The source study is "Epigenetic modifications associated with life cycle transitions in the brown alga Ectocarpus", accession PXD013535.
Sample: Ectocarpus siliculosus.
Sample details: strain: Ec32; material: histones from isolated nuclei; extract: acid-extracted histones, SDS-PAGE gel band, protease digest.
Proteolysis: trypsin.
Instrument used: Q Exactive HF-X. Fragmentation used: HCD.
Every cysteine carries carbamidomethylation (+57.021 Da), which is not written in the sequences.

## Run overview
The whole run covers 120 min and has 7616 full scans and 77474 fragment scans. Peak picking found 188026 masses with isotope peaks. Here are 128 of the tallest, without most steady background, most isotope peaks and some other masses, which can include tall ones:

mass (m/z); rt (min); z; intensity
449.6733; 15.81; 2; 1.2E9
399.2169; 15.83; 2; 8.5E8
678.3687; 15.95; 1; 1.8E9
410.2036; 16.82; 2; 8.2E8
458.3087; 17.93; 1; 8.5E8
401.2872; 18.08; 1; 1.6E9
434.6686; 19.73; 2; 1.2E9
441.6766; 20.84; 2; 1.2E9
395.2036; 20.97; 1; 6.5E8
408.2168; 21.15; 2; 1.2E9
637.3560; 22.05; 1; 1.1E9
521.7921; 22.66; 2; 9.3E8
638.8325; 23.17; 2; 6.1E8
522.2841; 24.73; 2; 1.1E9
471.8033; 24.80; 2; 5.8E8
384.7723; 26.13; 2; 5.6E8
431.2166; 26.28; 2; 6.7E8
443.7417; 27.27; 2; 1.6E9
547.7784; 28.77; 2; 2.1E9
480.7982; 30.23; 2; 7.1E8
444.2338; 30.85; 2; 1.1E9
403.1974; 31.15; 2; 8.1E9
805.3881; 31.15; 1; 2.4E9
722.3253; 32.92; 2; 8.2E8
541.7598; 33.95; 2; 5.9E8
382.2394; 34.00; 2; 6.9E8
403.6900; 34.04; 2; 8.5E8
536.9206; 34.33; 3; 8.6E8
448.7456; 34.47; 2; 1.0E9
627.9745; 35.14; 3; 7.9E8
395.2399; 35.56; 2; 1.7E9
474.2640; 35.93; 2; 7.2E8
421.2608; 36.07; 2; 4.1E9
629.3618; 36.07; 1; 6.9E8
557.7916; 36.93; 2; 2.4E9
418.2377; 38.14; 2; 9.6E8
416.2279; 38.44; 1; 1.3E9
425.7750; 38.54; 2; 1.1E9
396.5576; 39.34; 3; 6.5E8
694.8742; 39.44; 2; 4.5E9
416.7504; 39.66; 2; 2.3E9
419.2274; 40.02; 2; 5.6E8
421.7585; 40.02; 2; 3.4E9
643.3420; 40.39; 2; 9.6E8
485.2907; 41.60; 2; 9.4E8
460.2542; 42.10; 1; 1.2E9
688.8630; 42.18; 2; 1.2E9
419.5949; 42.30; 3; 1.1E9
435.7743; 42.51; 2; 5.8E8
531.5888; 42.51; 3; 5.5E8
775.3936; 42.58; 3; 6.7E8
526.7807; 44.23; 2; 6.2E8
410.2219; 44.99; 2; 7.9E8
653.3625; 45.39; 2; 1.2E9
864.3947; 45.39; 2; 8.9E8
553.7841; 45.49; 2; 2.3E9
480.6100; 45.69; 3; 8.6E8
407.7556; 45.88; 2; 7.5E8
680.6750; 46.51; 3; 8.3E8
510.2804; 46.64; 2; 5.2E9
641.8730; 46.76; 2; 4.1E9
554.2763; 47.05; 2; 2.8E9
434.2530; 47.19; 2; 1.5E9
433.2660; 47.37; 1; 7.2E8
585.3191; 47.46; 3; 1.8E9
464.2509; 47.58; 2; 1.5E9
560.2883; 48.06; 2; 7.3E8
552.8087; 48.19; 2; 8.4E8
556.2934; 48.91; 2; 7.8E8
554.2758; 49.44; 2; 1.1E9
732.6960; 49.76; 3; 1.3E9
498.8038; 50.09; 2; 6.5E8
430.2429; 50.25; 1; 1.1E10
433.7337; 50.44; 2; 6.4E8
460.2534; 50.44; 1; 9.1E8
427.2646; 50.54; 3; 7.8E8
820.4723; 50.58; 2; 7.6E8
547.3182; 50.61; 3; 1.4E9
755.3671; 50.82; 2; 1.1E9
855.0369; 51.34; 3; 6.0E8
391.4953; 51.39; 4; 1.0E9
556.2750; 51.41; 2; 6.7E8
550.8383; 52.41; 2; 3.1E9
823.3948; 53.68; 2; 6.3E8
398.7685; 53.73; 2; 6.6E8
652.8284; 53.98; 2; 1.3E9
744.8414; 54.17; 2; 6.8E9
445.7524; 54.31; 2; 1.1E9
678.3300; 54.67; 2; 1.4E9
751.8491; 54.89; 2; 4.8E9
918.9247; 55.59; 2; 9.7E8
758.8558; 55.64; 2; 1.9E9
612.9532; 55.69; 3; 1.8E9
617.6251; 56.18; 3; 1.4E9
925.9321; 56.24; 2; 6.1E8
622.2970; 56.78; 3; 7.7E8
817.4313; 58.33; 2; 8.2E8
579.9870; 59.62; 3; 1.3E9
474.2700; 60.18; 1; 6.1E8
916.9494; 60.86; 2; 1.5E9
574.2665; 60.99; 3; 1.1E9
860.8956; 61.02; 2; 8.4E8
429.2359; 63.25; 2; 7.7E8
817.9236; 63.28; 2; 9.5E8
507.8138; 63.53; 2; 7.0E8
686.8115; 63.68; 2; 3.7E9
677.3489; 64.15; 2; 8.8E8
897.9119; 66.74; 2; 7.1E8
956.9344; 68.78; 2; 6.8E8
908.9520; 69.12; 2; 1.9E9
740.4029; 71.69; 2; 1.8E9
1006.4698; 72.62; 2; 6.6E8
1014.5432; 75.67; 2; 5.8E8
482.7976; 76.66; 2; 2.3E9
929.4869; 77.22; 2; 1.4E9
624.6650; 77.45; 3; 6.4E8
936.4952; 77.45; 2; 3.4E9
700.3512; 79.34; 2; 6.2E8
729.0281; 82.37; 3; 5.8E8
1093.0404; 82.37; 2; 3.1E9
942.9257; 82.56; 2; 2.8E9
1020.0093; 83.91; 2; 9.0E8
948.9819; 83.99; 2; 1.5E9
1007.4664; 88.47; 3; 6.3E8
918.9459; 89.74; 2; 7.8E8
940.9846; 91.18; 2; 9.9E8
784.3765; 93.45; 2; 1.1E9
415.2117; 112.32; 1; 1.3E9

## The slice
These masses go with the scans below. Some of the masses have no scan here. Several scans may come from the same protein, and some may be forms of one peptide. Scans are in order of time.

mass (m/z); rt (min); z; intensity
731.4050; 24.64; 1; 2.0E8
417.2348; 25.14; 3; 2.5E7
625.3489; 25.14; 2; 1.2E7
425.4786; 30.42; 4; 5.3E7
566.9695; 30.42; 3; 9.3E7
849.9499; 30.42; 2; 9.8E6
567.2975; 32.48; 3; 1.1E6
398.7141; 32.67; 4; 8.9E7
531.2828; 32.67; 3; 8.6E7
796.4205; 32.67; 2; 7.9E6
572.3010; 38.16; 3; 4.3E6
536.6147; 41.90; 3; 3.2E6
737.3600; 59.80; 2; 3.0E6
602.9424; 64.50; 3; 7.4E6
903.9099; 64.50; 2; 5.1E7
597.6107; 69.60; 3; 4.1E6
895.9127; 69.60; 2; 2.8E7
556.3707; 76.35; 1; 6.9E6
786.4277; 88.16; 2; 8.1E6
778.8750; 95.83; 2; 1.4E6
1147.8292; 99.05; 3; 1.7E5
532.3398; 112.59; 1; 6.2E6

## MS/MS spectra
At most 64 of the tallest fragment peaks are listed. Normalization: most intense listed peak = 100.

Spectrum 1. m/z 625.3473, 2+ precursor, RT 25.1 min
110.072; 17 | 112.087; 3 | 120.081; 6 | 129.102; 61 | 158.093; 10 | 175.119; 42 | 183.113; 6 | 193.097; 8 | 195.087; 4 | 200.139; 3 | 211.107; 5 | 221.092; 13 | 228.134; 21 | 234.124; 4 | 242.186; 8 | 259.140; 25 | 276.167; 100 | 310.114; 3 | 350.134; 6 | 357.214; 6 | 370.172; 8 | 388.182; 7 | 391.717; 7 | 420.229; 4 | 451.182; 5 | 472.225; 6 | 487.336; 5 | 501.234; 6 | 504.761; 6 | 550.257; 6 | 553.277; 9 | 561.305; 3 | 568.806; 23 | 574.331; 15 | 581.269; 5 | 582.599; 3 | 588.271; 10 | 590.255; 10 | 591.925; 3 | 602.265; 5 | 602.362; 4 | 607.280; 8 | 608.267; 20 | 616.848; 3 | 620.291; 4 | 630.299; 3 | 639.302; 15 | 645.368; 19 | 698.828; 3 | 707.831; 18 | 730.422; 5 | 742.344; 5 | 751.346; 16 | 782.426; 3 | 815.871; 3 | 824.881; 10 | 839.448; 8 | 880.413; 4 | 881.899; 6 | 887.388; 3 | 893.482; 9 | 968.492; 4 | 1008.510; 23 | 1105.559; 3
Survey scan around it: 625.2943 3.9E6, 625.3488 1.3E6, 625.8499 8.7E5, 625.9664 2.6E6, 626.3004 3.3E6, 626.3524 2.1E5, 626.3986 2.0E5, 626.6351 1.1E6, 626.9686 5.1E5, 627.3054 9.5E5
Sequence: IKDYQDAIRK 0.90
Fragment annotation:
* 487.336 = y4
* 602.362 = y5
* 730.422 = y6
* 893.482 = y7
* 1008.510 = y8
* 504.761 = y8++
* 568.806 = y9++
* 242.186 = b2
* 357.214 = b3
* 129.102 = y1-H2O
* 112.087 = imm(R-NH3)
Probable co-eluting peptide: LNFSHGDHEGHAGTLQR (3+, m/z 625.97): y1 175.119, b2 228.134, y5 574.331, y6 645.368, y7 782.426, y8 839.448, y9 968.492

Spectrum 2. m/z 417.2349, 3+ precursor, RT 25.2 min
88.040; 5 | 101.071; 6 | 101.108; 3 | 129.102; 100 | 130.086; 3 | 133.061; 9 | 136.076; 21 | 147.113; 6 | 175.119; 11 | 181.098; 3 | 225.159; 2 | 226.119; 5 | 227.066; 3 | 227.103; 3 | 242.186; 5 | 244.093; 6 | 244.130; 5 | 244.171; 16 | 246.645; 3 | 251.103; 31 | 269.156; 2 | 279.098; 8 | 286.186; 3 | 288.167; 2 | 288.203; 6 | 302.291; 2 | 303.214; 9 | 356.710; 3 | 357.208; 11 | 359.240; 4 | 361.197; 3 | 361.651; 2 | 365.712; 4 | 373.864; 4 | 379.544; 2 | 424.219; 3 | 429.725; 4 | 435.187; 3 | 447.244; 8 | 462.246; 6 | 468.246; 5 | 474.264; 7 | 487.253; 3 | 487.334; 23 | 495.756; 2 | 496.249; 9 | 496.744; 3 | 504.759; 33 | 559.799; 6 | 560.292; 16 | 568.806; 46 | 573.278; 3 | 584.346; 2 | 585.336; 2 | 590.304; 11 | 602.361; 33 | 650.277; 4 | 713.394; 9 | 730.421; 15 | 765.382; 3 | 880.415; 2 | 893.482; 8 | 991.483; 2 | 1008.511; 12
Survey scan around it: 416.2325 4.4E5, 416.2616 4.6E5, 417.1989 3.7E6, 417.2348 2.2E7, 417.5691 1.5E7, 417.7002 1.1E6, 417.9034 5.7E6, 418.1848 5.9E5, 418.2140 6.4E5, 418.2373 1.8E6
The same neutral mass as scan 1, in a different charge state and at about the same time. Recurring here: scan 1's b2, y4, y5, y6, y7, y8, y8++ and y9++.
Sequence: IKDYQDAIRK 0.99
Fragment annotation:
* 147.113 = y1
* 303.214 = y2
* 487.334 = y4
* 244.171 = y4++
* 602.361 = y5
* 730.421 = y6
* 365.712 = y6++
* 893.482 = y7
* 447.244 = y7++
* 1008.511 = y8
* 504.759 = y8++
* 568.806 = y9++
* 242.186 = b2
* 129.102 = y1-H2O
* 130.086 = y1-NH3
* 286.186 = y2-NH3
* 584.346 = y5-H2O
* 585.336 = y5-NH3
* 713.394 = y6-NH3
* 356.710 = y6-H2O++
* 991.483 = y8-NH3
* 495.756 = y8-H2O++
* 496.249 = y8-NH3++
* 559.799 = y9-H2O++
* 560.292 = y9-NH3++
* 225.159 = b2-NH3
* 244.093 = QD internal
* 244.130 = KD internal
* 251.103 = DY-CO internal
* 279.098 = DY internal
* 88.040 = imm(D)
* 101.071 = imm(Q)
* 101.108 = imm(K)
* 136.076 = imm(Y)

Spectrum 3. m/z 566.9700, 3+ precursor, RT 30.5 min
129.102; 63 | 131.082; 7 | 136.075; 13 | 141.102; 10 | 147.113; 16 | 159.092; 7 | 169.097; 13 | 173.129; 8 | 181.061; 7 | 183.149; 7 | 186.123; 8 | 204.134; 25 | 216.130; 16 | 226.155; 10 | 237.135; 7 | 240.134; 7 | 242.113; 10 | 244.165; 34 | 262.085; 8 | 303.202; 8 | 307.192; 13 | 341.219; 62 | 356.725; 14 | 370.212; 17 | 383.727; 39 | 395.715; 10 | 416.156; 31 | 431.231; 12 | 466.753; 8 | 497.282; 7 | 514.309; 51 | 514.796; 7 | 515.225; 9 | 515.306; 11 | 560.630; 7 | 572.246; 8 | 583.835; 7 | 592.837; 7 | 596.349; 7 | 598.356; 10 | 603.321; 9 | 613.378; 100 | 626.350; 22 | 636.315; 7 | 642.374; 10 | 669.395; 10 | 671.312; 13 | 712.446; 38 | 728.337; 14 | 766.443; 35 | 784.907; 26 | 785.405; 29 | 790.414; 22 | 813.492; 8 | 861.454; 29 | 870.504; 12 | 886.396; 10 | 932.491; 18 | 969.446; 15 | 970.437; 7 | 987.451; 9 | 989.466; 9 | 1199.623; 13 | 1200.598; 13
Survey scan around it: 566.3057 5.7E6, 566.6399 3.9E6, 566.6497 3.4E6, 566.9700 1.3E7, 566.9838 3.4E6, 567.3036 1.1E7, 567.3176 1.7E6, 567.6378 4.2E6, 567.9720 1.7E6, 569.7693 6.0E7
Sequence: YDHVGVGTGTVVNRPK 0.99
Fragment annotation:
* 147.113 = y1
* 244.165 = y2
* 514.309 = y4
* 613.378 = y5
* 307.192 = y5++
* 712.446 = y6
* 356.725 = y6++
* 813.492 = y7
* 514.796 = y10++
* 592.837 = y12++
* 642.374 = y13++
* 416.156 = b3
* 515.225 = b4
* 572.246 = b5
* 671.312 = b6
* 728.337 = b7
* 886.396 = b9
* 987.451 = b10
* 129.102 = y1-H2O
* 226.155 = y2-H2O
* 497.282 = y4-NH3
* 596.349 = y5-NH3
* 583.835 = y12-H2O++
* 969.446 = b10-H2O
* 237.135 = HV internal
* 136.075 = imm(Y)

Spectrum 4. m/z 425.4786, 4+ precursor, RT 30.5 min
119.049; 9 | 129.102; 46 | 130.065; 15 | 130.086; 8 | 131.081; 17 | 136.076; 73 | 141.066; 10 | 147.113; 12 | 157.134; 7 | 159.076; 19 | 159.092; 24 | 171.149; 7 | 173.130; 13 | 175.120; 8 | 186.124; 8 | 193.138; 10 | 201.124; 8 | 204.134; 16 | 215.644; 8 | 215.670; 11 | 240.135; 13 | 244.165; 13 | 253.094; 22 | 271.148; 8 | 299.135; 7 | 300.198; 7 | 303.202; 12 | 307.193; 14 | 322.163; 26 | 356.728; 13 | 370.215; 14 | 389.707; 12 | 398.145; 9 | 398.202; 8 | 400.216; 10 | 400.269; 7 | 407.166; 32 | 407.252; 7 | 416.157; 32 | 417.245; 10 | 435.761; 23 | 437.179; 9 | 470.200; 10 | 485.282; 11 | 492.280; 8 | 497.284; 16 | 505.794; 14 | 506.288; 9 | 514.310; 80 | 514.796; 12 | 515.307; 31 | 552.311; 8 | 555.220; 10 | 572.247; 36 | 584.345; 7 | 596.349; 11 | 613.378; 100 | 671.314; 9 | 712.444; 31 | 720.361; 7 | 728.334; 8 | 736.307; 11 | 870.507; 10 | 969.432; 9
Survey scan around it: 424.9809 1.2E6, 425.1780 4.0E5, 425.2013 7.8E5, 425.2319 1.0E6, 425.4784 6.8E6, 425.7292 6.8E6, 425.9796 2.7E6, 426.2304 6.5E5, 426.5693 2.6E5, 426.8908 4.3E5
Same neutral mass as scan 3, in a different charge state and at about the same time. Shared peaks include that scan's y1, y2, y4, y5, y5++, y6, y6++ and y10++.
Sequence: YDHVGVGTGTVVNRPK 0.99
Fragment annotation:
* 147.113 = y1
* 244.165 = y2
* 400.269 = y3
* 514.310 = y4
* 613.378 = y5
* 307.193 = y5++
* 712.444 = y6
* 356.728 = y6++
* 407.252 = y7++
* 870.507 = y8
* 435.761 = y8++
* 514.796 = y10++
* 416.157 = b3
* 572.247 = b5
* 671.314 = b6
* 728.334 = b7
* 129.102 = y1-H2O
* 130.086 = y1-NH3
* 497.284 = y4-NH3
* 596.349 = y5-NH3
* 505.794 = y10-H2O++
* 506.288 = y10-NH3++
* 398.145 = b3-H2O
* 969.432 = b10-H2O
* 131.081 = GT-CO internal
* 141.066 = GT-H2O internal
* 159.076 = GT internal
* 173.130 = TV-CO internal
* 201.124 = TV internal
* 253.094 = DH internal
* 136.076 = imm(Y)

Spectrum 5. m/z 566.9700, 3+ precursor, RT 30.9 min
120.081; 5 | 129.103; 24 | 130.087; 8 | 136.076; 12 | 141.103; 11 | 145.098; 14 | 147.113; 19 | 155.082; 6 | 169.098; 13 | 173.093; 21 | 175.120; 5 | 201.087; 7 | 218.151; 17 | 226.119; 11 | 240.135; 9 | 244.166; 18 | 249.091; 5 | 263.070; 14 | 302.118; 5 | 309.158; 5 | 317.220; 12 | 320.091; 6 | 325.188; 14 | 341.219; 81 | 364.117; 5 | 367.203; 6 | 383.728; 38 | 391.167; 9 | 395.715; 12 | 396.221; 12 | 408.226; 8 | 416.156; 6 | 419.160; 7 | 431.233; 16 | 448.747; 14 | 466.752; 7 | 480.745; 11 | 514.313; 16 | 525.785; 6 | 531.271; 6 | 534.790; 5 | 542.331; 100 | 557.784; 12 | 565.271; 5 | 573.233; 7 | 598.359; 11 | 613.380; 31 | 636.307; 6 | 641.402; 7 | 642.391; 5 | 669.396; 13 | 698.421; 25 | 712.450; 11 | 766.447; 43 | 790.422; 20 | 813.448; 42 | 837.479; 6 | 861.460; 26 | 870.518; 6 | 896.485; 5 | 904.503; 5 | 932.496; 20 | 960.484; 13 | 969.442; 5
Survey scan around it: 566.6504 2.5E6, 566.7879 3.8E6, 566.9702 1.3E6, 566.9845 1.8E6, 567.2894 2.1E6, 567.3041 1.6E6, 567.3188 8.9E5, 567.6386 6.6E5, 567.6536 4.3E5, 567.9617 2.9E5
The same precursor as scan 3 and at about the same time. Recurring here: scan 3's b3, y1, y2, y4, y5 and y6.
Sequence: YDHVGVGTGTVVNRPK 0.90
Fragment annotation:
* 147.113 = y1
* 244.166 = y2
* 514.313 = y4
* 613.380 = y5
* 712.450 = y6
* 870.518 = y8
* 416.156 = b3
* 129.103 = y1-H2O
* 130.087 = y1-NH3
* 969.442 = b10-H2O
* 136.076 = imm(Y)

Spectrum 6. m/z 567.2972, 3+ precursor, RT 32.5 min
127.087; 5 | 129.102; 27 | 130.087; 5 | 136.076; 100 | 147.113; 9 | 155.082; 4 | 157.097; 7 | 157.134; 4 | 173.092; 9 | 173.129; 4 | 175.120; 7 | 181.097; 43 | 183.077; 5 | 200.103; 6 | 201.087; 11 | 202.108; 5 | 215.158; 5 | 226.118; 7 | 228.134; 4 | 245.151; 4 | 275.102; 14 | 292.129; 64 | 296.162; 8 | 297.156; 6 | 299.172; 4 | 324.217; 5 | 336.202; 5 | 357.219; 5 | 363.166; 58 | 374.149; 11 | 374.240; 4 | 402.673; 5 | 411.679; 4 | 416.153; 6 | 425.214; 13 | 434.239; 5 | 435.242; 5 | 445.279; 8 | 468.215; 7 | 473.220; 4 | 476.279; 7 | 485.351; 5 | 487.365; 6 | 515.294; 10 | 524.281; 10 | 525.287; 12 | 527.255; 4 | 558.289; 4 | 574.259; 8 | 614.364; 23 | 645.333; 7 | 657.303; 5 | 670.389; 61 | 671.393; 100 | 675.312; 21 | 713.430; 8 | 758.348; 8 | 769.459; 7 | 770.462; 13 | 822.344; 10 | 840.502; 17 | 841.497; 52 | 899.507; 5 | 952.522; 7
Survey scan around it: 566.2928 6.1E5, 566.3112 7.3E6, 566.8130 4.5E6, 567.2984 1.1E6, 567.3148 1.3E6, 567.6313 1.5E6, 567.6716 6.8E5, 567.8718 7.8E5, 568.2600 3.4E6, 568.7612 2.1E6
Sequence: YDHVGVGTGTVVN(+0.98)RPK 0.45; else something unlisted 0.55
Fragment annotation:
* 147.113 = y1
* 515.294 = y4
* 614.364 = y5
* 713.430 = y6
* 357.219 = y6++
* 416.153 = b3
* 129.102 = y1-H2O
* 130.087 = y1-NH3
* 299.172 = y5-NH3++
* 136.076 = imm(Y)

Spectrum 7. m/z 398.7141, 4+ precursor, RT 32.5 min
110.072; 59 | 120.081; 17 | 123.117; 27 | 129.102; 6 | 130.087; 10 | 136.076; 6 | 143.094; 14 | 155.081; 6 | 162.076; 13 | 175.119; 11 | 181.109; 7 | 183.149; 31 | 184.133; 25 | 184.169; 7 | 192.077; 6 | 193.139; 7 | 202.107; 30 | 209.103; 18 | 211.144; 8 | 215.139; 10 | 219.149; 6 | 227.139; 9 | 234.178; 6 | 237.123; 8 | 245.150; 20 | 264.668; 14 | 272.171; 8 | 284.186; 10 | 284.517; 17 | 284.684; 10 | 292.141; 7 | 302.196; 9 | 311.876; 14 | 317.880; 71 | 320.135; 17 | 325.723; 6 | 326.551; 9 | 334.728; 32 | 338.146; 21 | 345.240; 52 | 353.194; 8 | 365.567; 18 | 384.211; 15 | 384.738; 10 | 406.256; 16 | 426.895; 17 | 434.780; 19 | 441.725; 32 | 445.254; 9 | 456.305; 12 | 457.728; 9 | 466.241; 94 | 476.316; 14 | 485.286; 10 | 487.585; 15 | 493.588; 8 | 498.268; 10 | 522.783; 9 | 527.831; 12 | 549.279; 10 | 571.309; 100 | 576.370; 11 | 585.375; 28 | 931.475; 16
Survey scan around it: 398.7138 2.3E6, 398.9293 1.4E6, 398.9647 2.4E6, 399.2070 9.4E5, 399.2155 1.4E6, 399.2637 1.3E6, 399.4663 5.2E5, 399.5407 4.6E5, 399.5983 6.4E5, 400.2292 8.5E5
Sequence: IEAHPIPENYRPR 0.99
Fragment annotation:
* 175.119 = y1
* 272.171 = y2
* 353.194 = y5++
* 931.475 = y7
* 466.241 = y7++
* 522.783 = y8++
* 571.309 = y9++
* 426.895 = y10+++
* 493.588 = y12+++
* 457.728 = y7-NH3++
* 215.139 = a2
* 320.135 = EAH-H2O internal
* 338.146 = EAH internal
* 445.254 = HPIP internal
* 110.072 = imm(H)
* 136.076 = imm(Y)

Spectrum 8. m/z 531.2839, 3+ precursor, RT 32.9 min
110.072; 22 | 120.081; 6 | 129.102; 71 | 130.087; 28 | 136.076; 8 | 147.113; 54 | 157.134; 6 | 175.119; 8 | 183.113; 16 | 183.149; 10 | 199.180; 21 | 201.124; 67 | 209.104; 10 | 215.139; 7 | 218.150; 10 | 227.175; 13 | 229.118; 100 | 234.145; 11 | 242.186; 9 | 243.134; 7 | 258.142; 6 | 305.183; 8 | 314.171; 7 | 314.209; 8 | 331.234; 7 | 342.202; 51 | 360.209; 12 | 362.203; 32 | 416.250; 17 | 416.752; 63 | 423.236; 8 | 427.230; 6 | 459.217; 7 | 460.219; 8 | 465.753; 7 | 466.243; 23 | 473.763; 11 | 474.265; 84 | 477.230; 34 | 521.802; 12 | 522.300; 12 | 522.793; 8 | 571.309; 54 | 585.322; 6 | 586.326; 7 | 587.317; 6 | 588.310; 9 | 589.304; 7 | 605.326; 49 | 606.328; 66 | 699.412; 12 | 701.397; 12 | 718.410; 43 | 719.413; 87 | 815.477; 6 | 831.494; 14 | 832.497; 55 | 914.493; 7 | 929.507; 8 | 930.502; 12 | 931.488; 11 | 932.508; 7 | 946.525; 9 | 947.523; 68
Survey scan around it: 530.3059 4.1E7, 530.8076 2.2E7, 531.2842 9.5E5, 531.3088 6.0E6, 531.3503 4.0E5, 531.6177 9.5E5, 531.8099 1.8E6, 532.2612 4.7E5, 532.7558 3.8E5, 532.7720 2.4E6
The same neutral mass as scan 7, at another charge and at about the same time. Shared peaks include that scan's y1, y7, y7++, y8++ and y9++.
Sequence: IEAHPIPENYRPR 0.90
Fragment annotation:
* 175.119 = y1
* 931.488 = y7
* 466.243 = y7++
* 522.793 = y8++
* 571.309 = y9++
* 243.134 = b2
* 314.171 = b3
* 215.139 = a2
* 110.072 = imm(H)
* 136.076 = imm(Y)
Probable co-eluting peptide: IDILKDSQK (2+, m/z 530.31): y1 147.113, b2 229.118, b3 342.202, y3 362.203, y4 477.230, y5 605.326, y6 718.410, y7 831.494, y8 946.525

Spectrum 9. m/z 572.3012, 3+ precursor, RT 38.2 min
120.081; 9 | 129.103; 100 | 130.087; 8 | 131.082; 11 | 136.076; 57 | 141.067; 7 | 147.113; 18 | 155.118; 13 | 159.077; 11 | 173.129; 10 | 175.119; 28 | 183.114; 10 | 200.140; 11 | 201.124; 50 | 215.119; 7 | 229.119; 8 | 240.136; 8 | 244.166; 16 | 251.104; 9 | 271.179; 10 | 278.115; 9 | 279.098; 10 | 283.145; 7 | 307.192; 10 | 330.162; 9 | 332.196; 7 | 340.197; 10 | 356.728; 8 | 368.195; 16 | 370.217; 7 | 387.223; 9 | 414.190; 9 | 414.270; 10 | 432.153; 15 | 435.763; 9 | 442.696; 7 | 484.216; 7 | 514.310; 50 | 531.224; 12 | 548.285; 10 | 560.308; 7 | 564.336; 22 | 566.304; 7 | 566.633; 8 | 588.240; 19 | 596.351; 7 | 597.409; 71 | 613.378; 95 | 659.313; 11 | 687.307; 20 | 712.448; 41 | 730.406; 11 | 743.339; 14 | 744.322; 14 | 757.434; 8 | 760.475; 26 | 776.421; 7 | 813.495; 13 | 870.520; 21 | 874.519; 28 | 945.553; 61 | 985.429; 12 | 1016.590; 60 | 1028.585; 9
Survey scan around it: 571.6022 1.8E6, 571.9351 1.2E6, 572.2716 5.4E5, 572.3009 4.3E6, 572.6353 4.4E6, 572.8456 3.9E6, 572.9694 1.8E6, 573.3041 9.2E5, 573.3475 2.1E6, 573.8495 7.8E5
Against scan 3, the neutral mass is about 15.99 Da heavier. Shared peaks include scan 3's y1, y2, y4, y5, y5++, y6, y6++ and y7. Shifted by that mass: that scan's b3 to 432.153, b4 to 531.224, b5 to 588.240, b6 to 687.307.
Sequence: YDH(+15.99)VGVGTGTVVNRPK 0.90
Fragment annotation:
* 147.113 = y1
* 244.166 = y2
* 514.310 = y4
* 613.378 = y5
* 307.192 = y5++
* 712.448 = y6
* 356.728 = y6++
* 813.495 = y7
* 870.520 = y8
* 435.763 = y8++
* 1028.585 = y10
* 564.336 = y11++
* 776.421 = y15++
* 279.098 = b2
* 432.153 = b3
* 531.224 = b4
* 588.240 = b5
* 687.307 = b6
* 129.103 = y1-H2O
* 130.087 = y1-NH3
* 596.351 = y5-NH3
* 414.190 = b8-H2O++
* 442.696 = b9-H2O++
* 985.429 = b10-H2O
* 251.104 = a2
* 659.313 = a6
* 566.304 = p-H2O+++
* 566.633 = p-NH3+++
* 131.082 = GT-CO internal
* 141.067 = GT-H2O internal
* 159.077 = GT internal
* 173.129 = TV-CO internal
* 183.114 = TV-H2O internal
* 201.124 = TV internal
* 136.076 = imm(Y)

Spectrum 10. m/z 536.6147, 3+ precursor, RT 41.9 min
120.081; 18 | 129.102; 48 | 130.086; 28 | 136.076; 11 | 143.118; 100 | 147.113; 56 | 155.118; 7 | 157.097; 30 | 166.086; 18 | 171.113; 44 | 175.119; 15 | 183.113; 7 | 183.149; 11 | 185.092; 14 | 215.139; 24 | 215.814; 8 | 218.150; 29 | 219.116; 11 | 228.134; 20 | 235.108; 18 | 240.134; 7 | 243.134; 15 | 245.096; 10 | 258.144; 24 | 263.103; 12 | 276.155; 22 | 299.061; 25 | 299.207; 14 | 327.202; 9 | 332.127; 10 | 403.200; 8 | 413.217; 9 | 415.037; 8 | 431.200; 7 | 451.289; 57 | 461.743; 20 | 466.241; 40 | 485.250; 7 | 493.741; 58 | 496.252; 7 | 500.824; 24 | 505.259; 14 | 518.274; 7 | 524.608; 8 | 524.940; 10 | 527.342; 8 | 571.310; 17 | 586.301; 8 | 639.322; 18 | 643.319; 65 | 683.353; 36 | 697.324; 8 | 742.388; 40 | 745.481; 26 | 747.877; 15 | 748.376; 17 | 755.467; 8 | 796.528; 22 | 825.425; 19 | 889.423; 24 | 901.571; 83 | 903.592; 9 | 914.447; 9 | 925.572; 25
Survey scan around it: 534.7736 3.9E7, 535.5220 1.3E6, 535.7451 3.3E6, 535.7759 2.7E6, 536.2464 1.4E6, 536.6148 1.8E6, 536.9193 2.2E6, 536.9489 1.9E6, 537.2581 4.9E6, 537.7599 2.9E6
Sequence: IEAH(+15.99)PIPENYRPR 0.40; else something unlisted 0.60
Fragment annotation:
* 175.119 = y1
* 466.241 = y7++
* 571.310 = y9++
* 683.353 = y11++
* 747.877 = y12++
* 243.134 = b2
* 914.447 = y7-NH3
* 639.322 = y10-NH3++
* 215.139 = a2
* 136.076 = imm(Y)
* 748.376 = y12++ M+1

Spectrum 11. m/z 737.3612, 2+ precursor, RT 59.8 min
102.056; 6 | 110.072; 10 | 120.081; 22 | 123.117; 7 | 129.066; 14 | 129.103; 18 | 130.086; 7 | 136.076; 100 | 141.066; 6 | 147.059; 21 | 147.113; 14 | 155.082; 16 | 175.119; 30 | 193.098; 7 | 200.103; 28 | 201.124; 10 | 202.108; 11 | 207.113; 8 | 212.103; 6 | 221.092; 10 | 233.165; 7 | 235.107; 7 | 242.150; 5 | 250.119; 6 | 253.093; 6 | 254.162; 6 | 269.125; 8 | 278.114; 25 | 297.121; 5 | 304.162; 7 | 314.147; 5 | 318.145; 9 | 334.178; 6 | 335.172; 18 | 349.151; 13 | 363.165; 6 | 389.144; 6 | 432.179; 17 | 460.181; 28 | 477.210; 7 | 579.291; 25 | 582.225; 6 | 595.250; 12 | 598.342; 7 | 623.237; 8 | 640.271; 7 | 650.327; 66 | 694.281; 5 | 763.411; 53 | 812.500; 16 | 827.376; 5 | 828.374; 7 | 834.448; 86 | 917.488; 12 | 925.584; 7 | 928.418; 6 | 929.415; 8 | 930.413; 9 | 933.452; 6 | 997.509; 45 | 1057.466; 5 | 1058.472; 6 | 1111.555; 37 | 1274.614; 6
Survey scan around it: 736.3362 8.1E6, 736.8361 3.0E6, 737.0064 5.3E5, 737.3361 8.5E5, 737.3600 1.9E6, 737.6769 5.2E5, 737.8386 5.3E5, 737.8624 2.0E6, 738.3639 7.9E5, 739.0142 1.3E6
Sequence: AGAYNYAIAFQER 0.99
Fragment annotation:
* 175.119 = y1
* 304.162 = y2
* 579.291 = y4
* 650.327 = y5
* 763.411 = y6
* 834.448 = y7
* 997.509 = y8
* 1111.555 = y9
* 1274.614 = y10
* 129.066 = b2
* 200.103 = b3
* 363.165 = b4
* 477.210 = b5
* 640.271 = b6
* 460.181 = b5-NH3
* 694.281 = b7-NH3
* 335.172 = a4
* 207.113 = AY-CO internal
* 235.107 = AY internal
* 250.119 = YN-CO internal
* 278.114 = YN internal
* 349.151 = AYN internal
* 102.056 = imm(E)
* 120.081 = imm(F)
* 136.076 = imm(Y)

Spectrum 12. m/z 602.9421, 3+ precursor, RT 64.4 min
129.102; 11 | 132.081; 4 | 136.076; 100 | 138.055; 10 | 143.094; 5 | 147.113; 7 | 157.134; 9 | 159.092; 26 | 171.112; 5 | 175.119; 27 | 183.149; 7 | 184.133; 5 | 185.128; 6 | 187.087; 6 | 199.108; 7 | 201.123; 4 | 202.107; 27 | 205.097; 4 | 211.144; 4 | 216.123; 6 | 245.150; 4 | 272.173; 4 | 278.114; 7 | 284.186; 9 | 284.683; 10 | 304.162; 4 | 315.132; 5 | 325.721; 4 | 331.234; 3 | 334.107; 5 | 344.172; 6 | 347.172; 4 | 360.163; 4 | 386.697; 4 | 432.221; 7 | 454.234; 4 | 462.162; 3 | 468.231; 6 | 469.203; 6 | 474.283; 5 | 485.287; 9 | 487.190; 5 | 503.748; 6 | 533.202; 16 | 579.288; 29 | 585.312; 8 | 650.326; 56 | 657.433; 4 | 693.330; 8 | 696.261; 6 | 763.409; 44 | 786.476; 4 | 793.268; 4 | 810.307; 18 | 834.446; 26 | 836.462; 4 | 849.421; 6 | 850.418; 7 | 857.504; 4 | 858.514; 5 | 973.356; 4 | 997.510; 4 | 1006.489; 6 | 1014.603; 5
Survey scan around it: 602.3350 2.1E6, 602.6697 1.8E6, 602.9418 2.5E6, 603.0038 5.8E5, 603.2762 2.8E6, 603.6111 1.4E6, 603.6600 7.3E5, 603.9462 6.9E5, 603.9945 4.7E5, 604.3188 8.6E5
Relative to scan 11, the neutral mass is about 333.10 Da heavier. Shared peaks include that scan's y1, y2, y4, y5, y6, y7 and y8. Shifted by that mass: scan 11's b2 to 462.162 (b5 here), b3 to 533.202 (b6 here), b4 to 696.261 (b7 here), b5 to 810.307 (b8 here).
Sequence: AM(+15.99)DAGAYNYAIAFQER 0.99
Fragment annotation:
* 175.119 = y1
* 304.162 = y2
* 432.221 = y3
* 579.288 = y4
* 650.326 = y5
* 763.409 = y6
* 834.446 = y7
* 997.510 = y8
* 334.107 = b3
* 462.162 = b5
* 533.202 = b6
* 696.261 = b7
* 810.307 = b8
* 693.330 = y12-NH3++
* 469.203 = b6-CH4SO
* 157.134 = AI-CO internal
* 185.128 = AI internal
* 278.114 = YN internal
* 315.132 = DAGA internal
* 347.172 = AFQ internal
* 136.076 = imm(Y)
Probable co-eluting peptide: AHEINQVGVAEAAAILAK (3+, m/z 602.34): y1 147.113, y3 331.234, y7 657.433, y8 786.476, b8 849.421, y9 857.504

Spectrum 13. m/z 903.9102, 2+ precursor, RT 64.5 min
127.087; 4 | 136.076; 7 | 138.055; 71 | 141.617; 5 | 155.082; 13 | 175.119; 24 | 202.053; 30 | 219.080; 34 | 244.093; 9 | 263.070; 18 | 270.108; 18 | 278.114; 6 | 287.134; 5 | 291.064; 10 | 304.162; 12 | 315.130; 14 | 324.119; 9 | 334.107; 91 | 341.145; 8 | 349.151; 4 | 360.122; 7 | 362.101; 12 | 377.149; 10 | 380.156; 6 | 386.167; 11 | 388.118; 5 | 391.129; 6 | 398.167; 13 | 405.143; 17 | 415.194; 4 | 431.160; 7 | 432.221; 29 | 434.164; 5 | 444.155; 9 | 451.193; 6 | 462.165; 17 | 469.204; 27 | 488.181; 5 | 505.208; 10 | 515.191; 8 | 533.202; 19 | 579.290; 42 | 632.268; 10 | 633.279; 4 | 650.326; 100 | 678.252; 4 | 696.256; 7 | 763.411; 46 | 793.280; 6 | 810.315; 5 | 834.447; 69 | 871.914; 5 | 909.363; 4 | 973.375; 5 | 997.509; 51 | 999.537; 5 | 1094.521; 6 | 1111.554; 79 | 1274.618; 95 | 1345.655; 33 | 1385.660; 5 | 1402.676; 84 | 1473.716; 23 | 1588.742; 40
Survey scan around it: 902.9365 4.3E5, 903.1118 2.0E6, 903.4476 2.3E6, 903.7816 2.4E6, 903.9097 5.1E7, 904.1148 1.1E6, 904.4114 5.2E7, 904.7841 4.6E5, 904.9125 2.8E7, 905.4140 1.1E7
The same neutral mass as scan 12, in a different charge state and at about the same time. The peaks in common include that scan's y1, y2, y3, y4, y5, y6, y7 and y8.
Sequence: AM(+15.99)DAGAYNYAIAFQER 0.99
Fragment annotation:
* 175.119 = y1
* 304.162 = y2
* 432.221 = y3
* 579.290 = y4
* 650.326 = y5
* 763.411 = y6
* 834.447 = y7
* 997.509 = y8
* 1111.554 = y9
* 1274.618 = y10
* 1345.655 = y11
* 1402.676 = y12
* 1473.716 = y13
* 1588.742 = y14
* 219.080 = b2
* 334.107 = b3
* 405.143 = b4
* 462.165 = b5
* 533.202 = b6
* 810.315 = b8
* 973.375 = b9
* 287.134 = y2-NH3
* 415.194 = y3-NH3
* 1094.521 = y9-NH3
* 1385.660 = y12-NH3
* 155.082 = b2-CH4SO
* 270.108 = b3-CH4SO
* 341.145 = b4-CH4SO
* 398.167 = b5-CH4SO
* 444.155 = b5-H2O
* 469.204 = b6-CH4SO
* 515.191 = b6-H2O
* 632.268 = b7-CH4SO
* 678.252 = b7-H2O
* 793.280 = b8-NH3
* 377.149 = a4
* 505.208 = a6
* 871.914 = p-CH4SO++
* 244.093 = DAG internal
* 263.070 = M(+15.99)D internal
* 278.114 = YN internal
* 315.130 = DAGA internal
* 349.151 = AYN internal
* 391.129 = M(+15.99)DAG internal
* 136.076 = imm(Y)

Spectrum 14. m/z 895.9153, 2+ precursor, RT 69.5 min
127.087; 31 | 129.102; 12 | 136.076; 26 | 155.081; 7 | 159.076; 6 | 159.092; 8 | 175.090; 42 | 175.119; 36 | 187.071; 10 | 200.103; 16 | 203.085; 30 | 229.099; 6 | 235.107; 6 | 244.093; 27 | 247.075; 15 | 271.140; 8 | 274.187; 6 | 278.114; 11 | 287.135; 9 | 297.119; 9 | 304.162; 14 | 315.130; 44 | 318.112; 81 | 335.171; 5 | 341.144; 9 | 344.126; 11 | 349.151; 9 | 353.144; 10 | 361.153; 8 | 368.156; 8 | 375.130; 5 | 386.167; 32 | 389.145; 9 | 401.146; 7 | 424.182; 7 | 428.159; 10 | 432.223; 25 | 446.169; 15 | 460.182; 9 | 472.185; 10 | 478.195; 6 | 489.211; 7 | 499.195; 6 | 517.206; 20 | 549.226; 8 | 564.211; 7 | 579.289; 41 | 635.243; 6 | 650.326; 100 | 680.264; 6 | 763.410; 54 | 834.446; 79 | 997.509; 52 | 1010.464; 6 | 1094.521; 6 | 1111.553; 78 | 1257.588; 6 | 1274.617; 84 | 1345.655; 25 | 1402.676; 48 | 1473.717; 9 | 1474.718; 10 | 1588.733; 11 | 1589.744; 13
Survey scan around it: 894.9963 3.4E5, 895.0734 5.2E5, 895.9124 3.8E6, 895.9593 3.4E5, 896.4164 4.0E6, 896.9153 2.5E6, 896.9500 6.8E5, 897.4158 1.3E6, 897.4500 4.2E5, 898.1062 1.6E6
Against scan 12, this peptide measures about 15.99 Da lighter. The peaks in common include scan 12's y1, y2, y3, y4, y5, y6, y7 and y8. Moved by the same mass: that scan's b3 to 318.112, b5 to 446.169, b6 to 517.206, b7 to 680.264.
Sequence: AMDAGAYNYAIAFQER 0.99
Fragment annotation:
* 175.119 = y1
* 304.162 = y2
* 432.223 = y3
* 579.289 = y4
* 650.326 = y5
* 763.410 = y6
* 834.446 = y7
* 997.509 = y8
* 1111.553 = y9
* 1274.617 = y10
* 1345.655 = y11
* 1402.676 = y12
* 1473.717 = y13
* 1588.733 = y14
* 203.085 = b2
* 318.112 = b3
* 389.145 = b4
* 446.169 = b5
* 517.206 = b6
* 680.264 = b7
* 287.135 = y2-NH3
* 1094.521 = y9-NH3
* 1257.588 = y10-NH3
* 428.159 = b5-H2O
* 499.195 = b6-H2O
* 175.090 = a2
* 361.153 = a4
* 489.211 = a6
* 159.076 = DA-CO internal
* 187.071 = DA internal
* 200.103 = AGA internal
* 235.107 = AY internal
* 244.093 = DAG internal
* 247.075 = MD internal
* 278.114 = YN internal
* 315.130 = DAGA internal
* 349.151 = AYN internal
* 136.076 = imm(Y)
* 1474.718 = y13 M+1
* 1589.744 = y14 M+1

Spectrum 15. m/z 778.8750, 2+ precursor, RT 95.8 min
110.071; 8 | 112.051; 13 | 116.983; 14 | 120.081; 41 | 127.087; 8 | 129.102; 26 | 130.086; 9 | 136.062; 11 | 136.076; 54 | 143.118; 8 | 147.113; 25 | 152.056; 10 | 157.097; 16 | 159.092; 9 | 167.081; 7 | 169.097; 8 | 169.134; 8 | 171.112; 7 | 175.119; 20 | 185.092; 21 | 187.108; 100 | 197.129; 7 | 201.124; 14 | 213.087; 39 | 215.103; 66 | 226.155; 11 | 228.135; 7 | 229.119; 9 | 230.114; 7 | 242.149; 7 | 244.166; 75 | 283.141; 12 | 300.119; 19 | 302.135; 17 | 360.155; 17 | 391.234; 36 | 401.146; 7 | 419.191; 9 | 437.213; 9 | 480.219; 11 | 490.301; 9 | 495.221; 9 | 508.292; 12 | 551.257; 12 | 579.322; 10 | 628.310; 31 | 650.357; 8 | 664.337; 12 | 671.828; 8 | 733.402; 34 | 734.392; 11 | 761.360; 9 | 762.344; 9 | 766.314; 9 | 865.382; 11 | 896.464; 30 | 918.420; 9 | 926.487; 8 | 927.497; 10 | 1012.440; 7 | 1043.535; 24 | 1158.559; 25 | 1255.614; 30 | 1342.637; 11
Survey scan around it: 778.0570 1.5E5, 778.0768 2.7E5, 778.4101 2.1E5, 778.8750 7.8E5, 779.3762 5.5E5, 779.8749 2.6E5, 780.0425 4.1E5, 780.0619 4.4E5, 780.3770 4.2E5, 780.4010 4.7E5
Sequence: DVSPDFYGWVFPK 0.99
Fragment annotation:
* 147.113 = y1
* 244.166 = y2
* 391.234 = y3
* 490.301 = y4
* 733.402 = y6
* 896.464 = y7
* 1043.535 = y8
* 1158.559 = y9
* 1255.614 = y10
* 628.310 = y10++
* 1342.637 = y11
* 671.828 = y11++
* 215.103 = b2
* 302.135 = b3
* 129.102 = y1-H2O
* 130.086 = y1-NH3
* 226.155 = y2-H2O
* 187.108 = a2
* 157.097 = SP-CO internal
* 167.081 = SP-H2O internal
* 185.092 = SP internal
* 213.087 = PD internal
* 300.119 = SPD internal
* 360.155 = PDF internal
* 766.314 = PDFYGW internal
* 120.081 = imm(F)
* 136.076 = imm(Y)
* 159.092 = imm(W)

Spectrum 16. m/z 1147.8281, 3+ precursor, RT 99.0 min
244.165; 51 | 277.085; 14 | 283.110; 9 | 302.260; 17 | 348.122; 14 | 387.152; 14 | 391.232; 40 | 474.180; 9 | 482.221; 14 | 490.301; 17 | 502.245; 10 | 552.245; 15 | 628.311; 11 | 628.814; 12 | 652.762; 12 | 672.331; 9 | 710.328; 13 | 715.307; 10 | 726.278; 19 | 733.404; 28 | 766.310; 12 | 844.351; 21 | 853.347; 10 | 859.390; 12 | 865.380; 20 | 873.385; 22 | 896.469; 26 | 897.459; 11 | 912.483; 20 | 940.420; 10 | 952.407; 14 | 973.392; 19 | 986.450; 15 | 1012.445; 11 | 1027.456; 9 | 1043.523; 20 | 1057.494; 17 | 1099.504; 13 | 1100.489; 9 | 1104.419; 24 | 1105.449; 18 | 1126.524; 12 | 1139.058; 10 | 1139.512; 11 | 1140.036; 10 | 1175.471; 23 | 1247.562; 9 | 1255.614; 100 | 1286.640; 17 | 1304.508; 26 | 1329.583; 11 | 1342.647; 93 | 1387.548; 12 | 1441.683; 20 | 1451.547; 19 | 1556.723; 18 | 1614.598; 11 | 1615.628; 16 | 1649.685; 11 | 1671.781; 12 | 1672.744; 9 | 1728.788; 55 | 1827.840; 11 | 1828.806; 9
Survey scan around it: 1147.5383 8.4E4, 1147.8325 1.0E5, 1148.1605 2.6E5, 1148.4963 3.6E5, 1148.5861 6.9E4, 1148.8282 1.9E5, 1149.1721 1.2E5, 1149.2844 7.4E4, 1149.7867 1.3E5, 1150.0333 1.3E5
Relative to scan 15, the neutral mass is about 1884.73 Da heavier. Shared peaks include that scan's y3, y4, y6, y7, y8, y10, y10++ and y11.
Sequence: KM(+15.99)EFYEEMAEM(+15.99)YVGDDVSPDFYGWVFPK 0.99
Fragment annotation:
* 244.165 = y2
* 391.232 = y3
* 490.301 = y4
* 733.404 = y6
* 896.469 = y7
* 1043.523 = y8
* 1255.614 = y10
* 628.311 = y10++
* 1342.647 = y11
* 1556.723 = y13
* 1671.781 = y14
* 1728.788 = y15
* 1827.840 = y16
* 552.245 = b4
* 715.307 = b5
* 844.351 = b6
* 973.392 = b7
* 1104.419 = b8
* 1175.471 = b9
* 1304.508 = b10
* 652.762 = b10++
* 1451.547 = b11
* 726.278 = b11++
* 1614.598 = b12
* 1387.548 = b11-CH4SO
* 1649.685 = b13-CH4SO
* 277.085 = M(+15.99)E internal
* 348.122 = AEM(+15.99) internal
* 387.152 = VGDD internal
* 628.814 = y10++ M+1

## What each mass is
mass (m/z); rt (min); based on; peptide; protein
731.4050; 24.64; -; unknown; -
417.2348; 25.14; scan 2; IKDYQDAIRK; GGR
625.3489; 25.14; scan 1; IKDYQDAIRK; GGR
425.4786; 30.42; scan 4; YDHVGVGTGTVVNRPK; GGR
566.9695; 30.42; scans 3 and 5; YDHVGVGTGTVVNRPK; GGR
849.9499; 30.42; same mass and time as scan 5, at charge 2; YDHVGVGTGTVVNRPK; GGR
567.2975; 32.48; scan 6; YDHVGVGTGTVVN(+0.98)RPK (only a guess); GGR, if the peptide is right
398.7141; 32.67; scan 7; IEAHPIPENYRPR; GGR
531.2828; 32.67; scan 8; IEAHPIPENYRPR; GGR
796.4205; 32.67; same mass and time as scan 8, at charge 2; IEAHPIPENYRPR; GGR
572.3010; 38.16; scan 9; YDH(+15.99)VGVGTGTVVNRPK; GGR
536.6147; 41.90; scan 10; IEAH(+15.99)PIPENYRPR (only a guess); GGR, if the peptide is right
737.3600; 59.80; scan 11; AGAYNYAIAFQER; GGR
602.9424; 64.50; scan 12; AM(+15.99)DAGAYNYAIAFQER; GGR
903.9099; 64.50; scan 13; AM(+15.99)DAGAYNYAIAFQER; GGR
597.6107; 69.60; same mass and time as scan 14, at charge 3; AMDAGAYNYAIAFQER; GGR
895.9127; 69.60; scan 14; AMDAGAYNYAIAFQER; GGR
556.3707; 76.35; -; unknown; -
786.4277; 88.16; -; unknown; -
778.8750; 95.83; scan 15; DVSPDFYGWVFPK; GGR
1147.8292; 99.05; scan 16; KM(+15.99)EFYEEMAEM(+15.99)YVGDDVSPDFYGWVFPK; GGR
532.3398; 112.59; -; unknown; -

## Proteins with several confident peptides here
- Scans 1, 2, 3, 4, 5, 7, 8, 9, 11, 12, 13, 14, 15 and 16: 7 peptides of Geranylgeranyl diphosphate reductase, chloroplastic (GGR, D7FRX5). These scans cover residues 219-234, 241-294 and 308-320 of its 474 residues. Scans 6 and 10 may belong here too.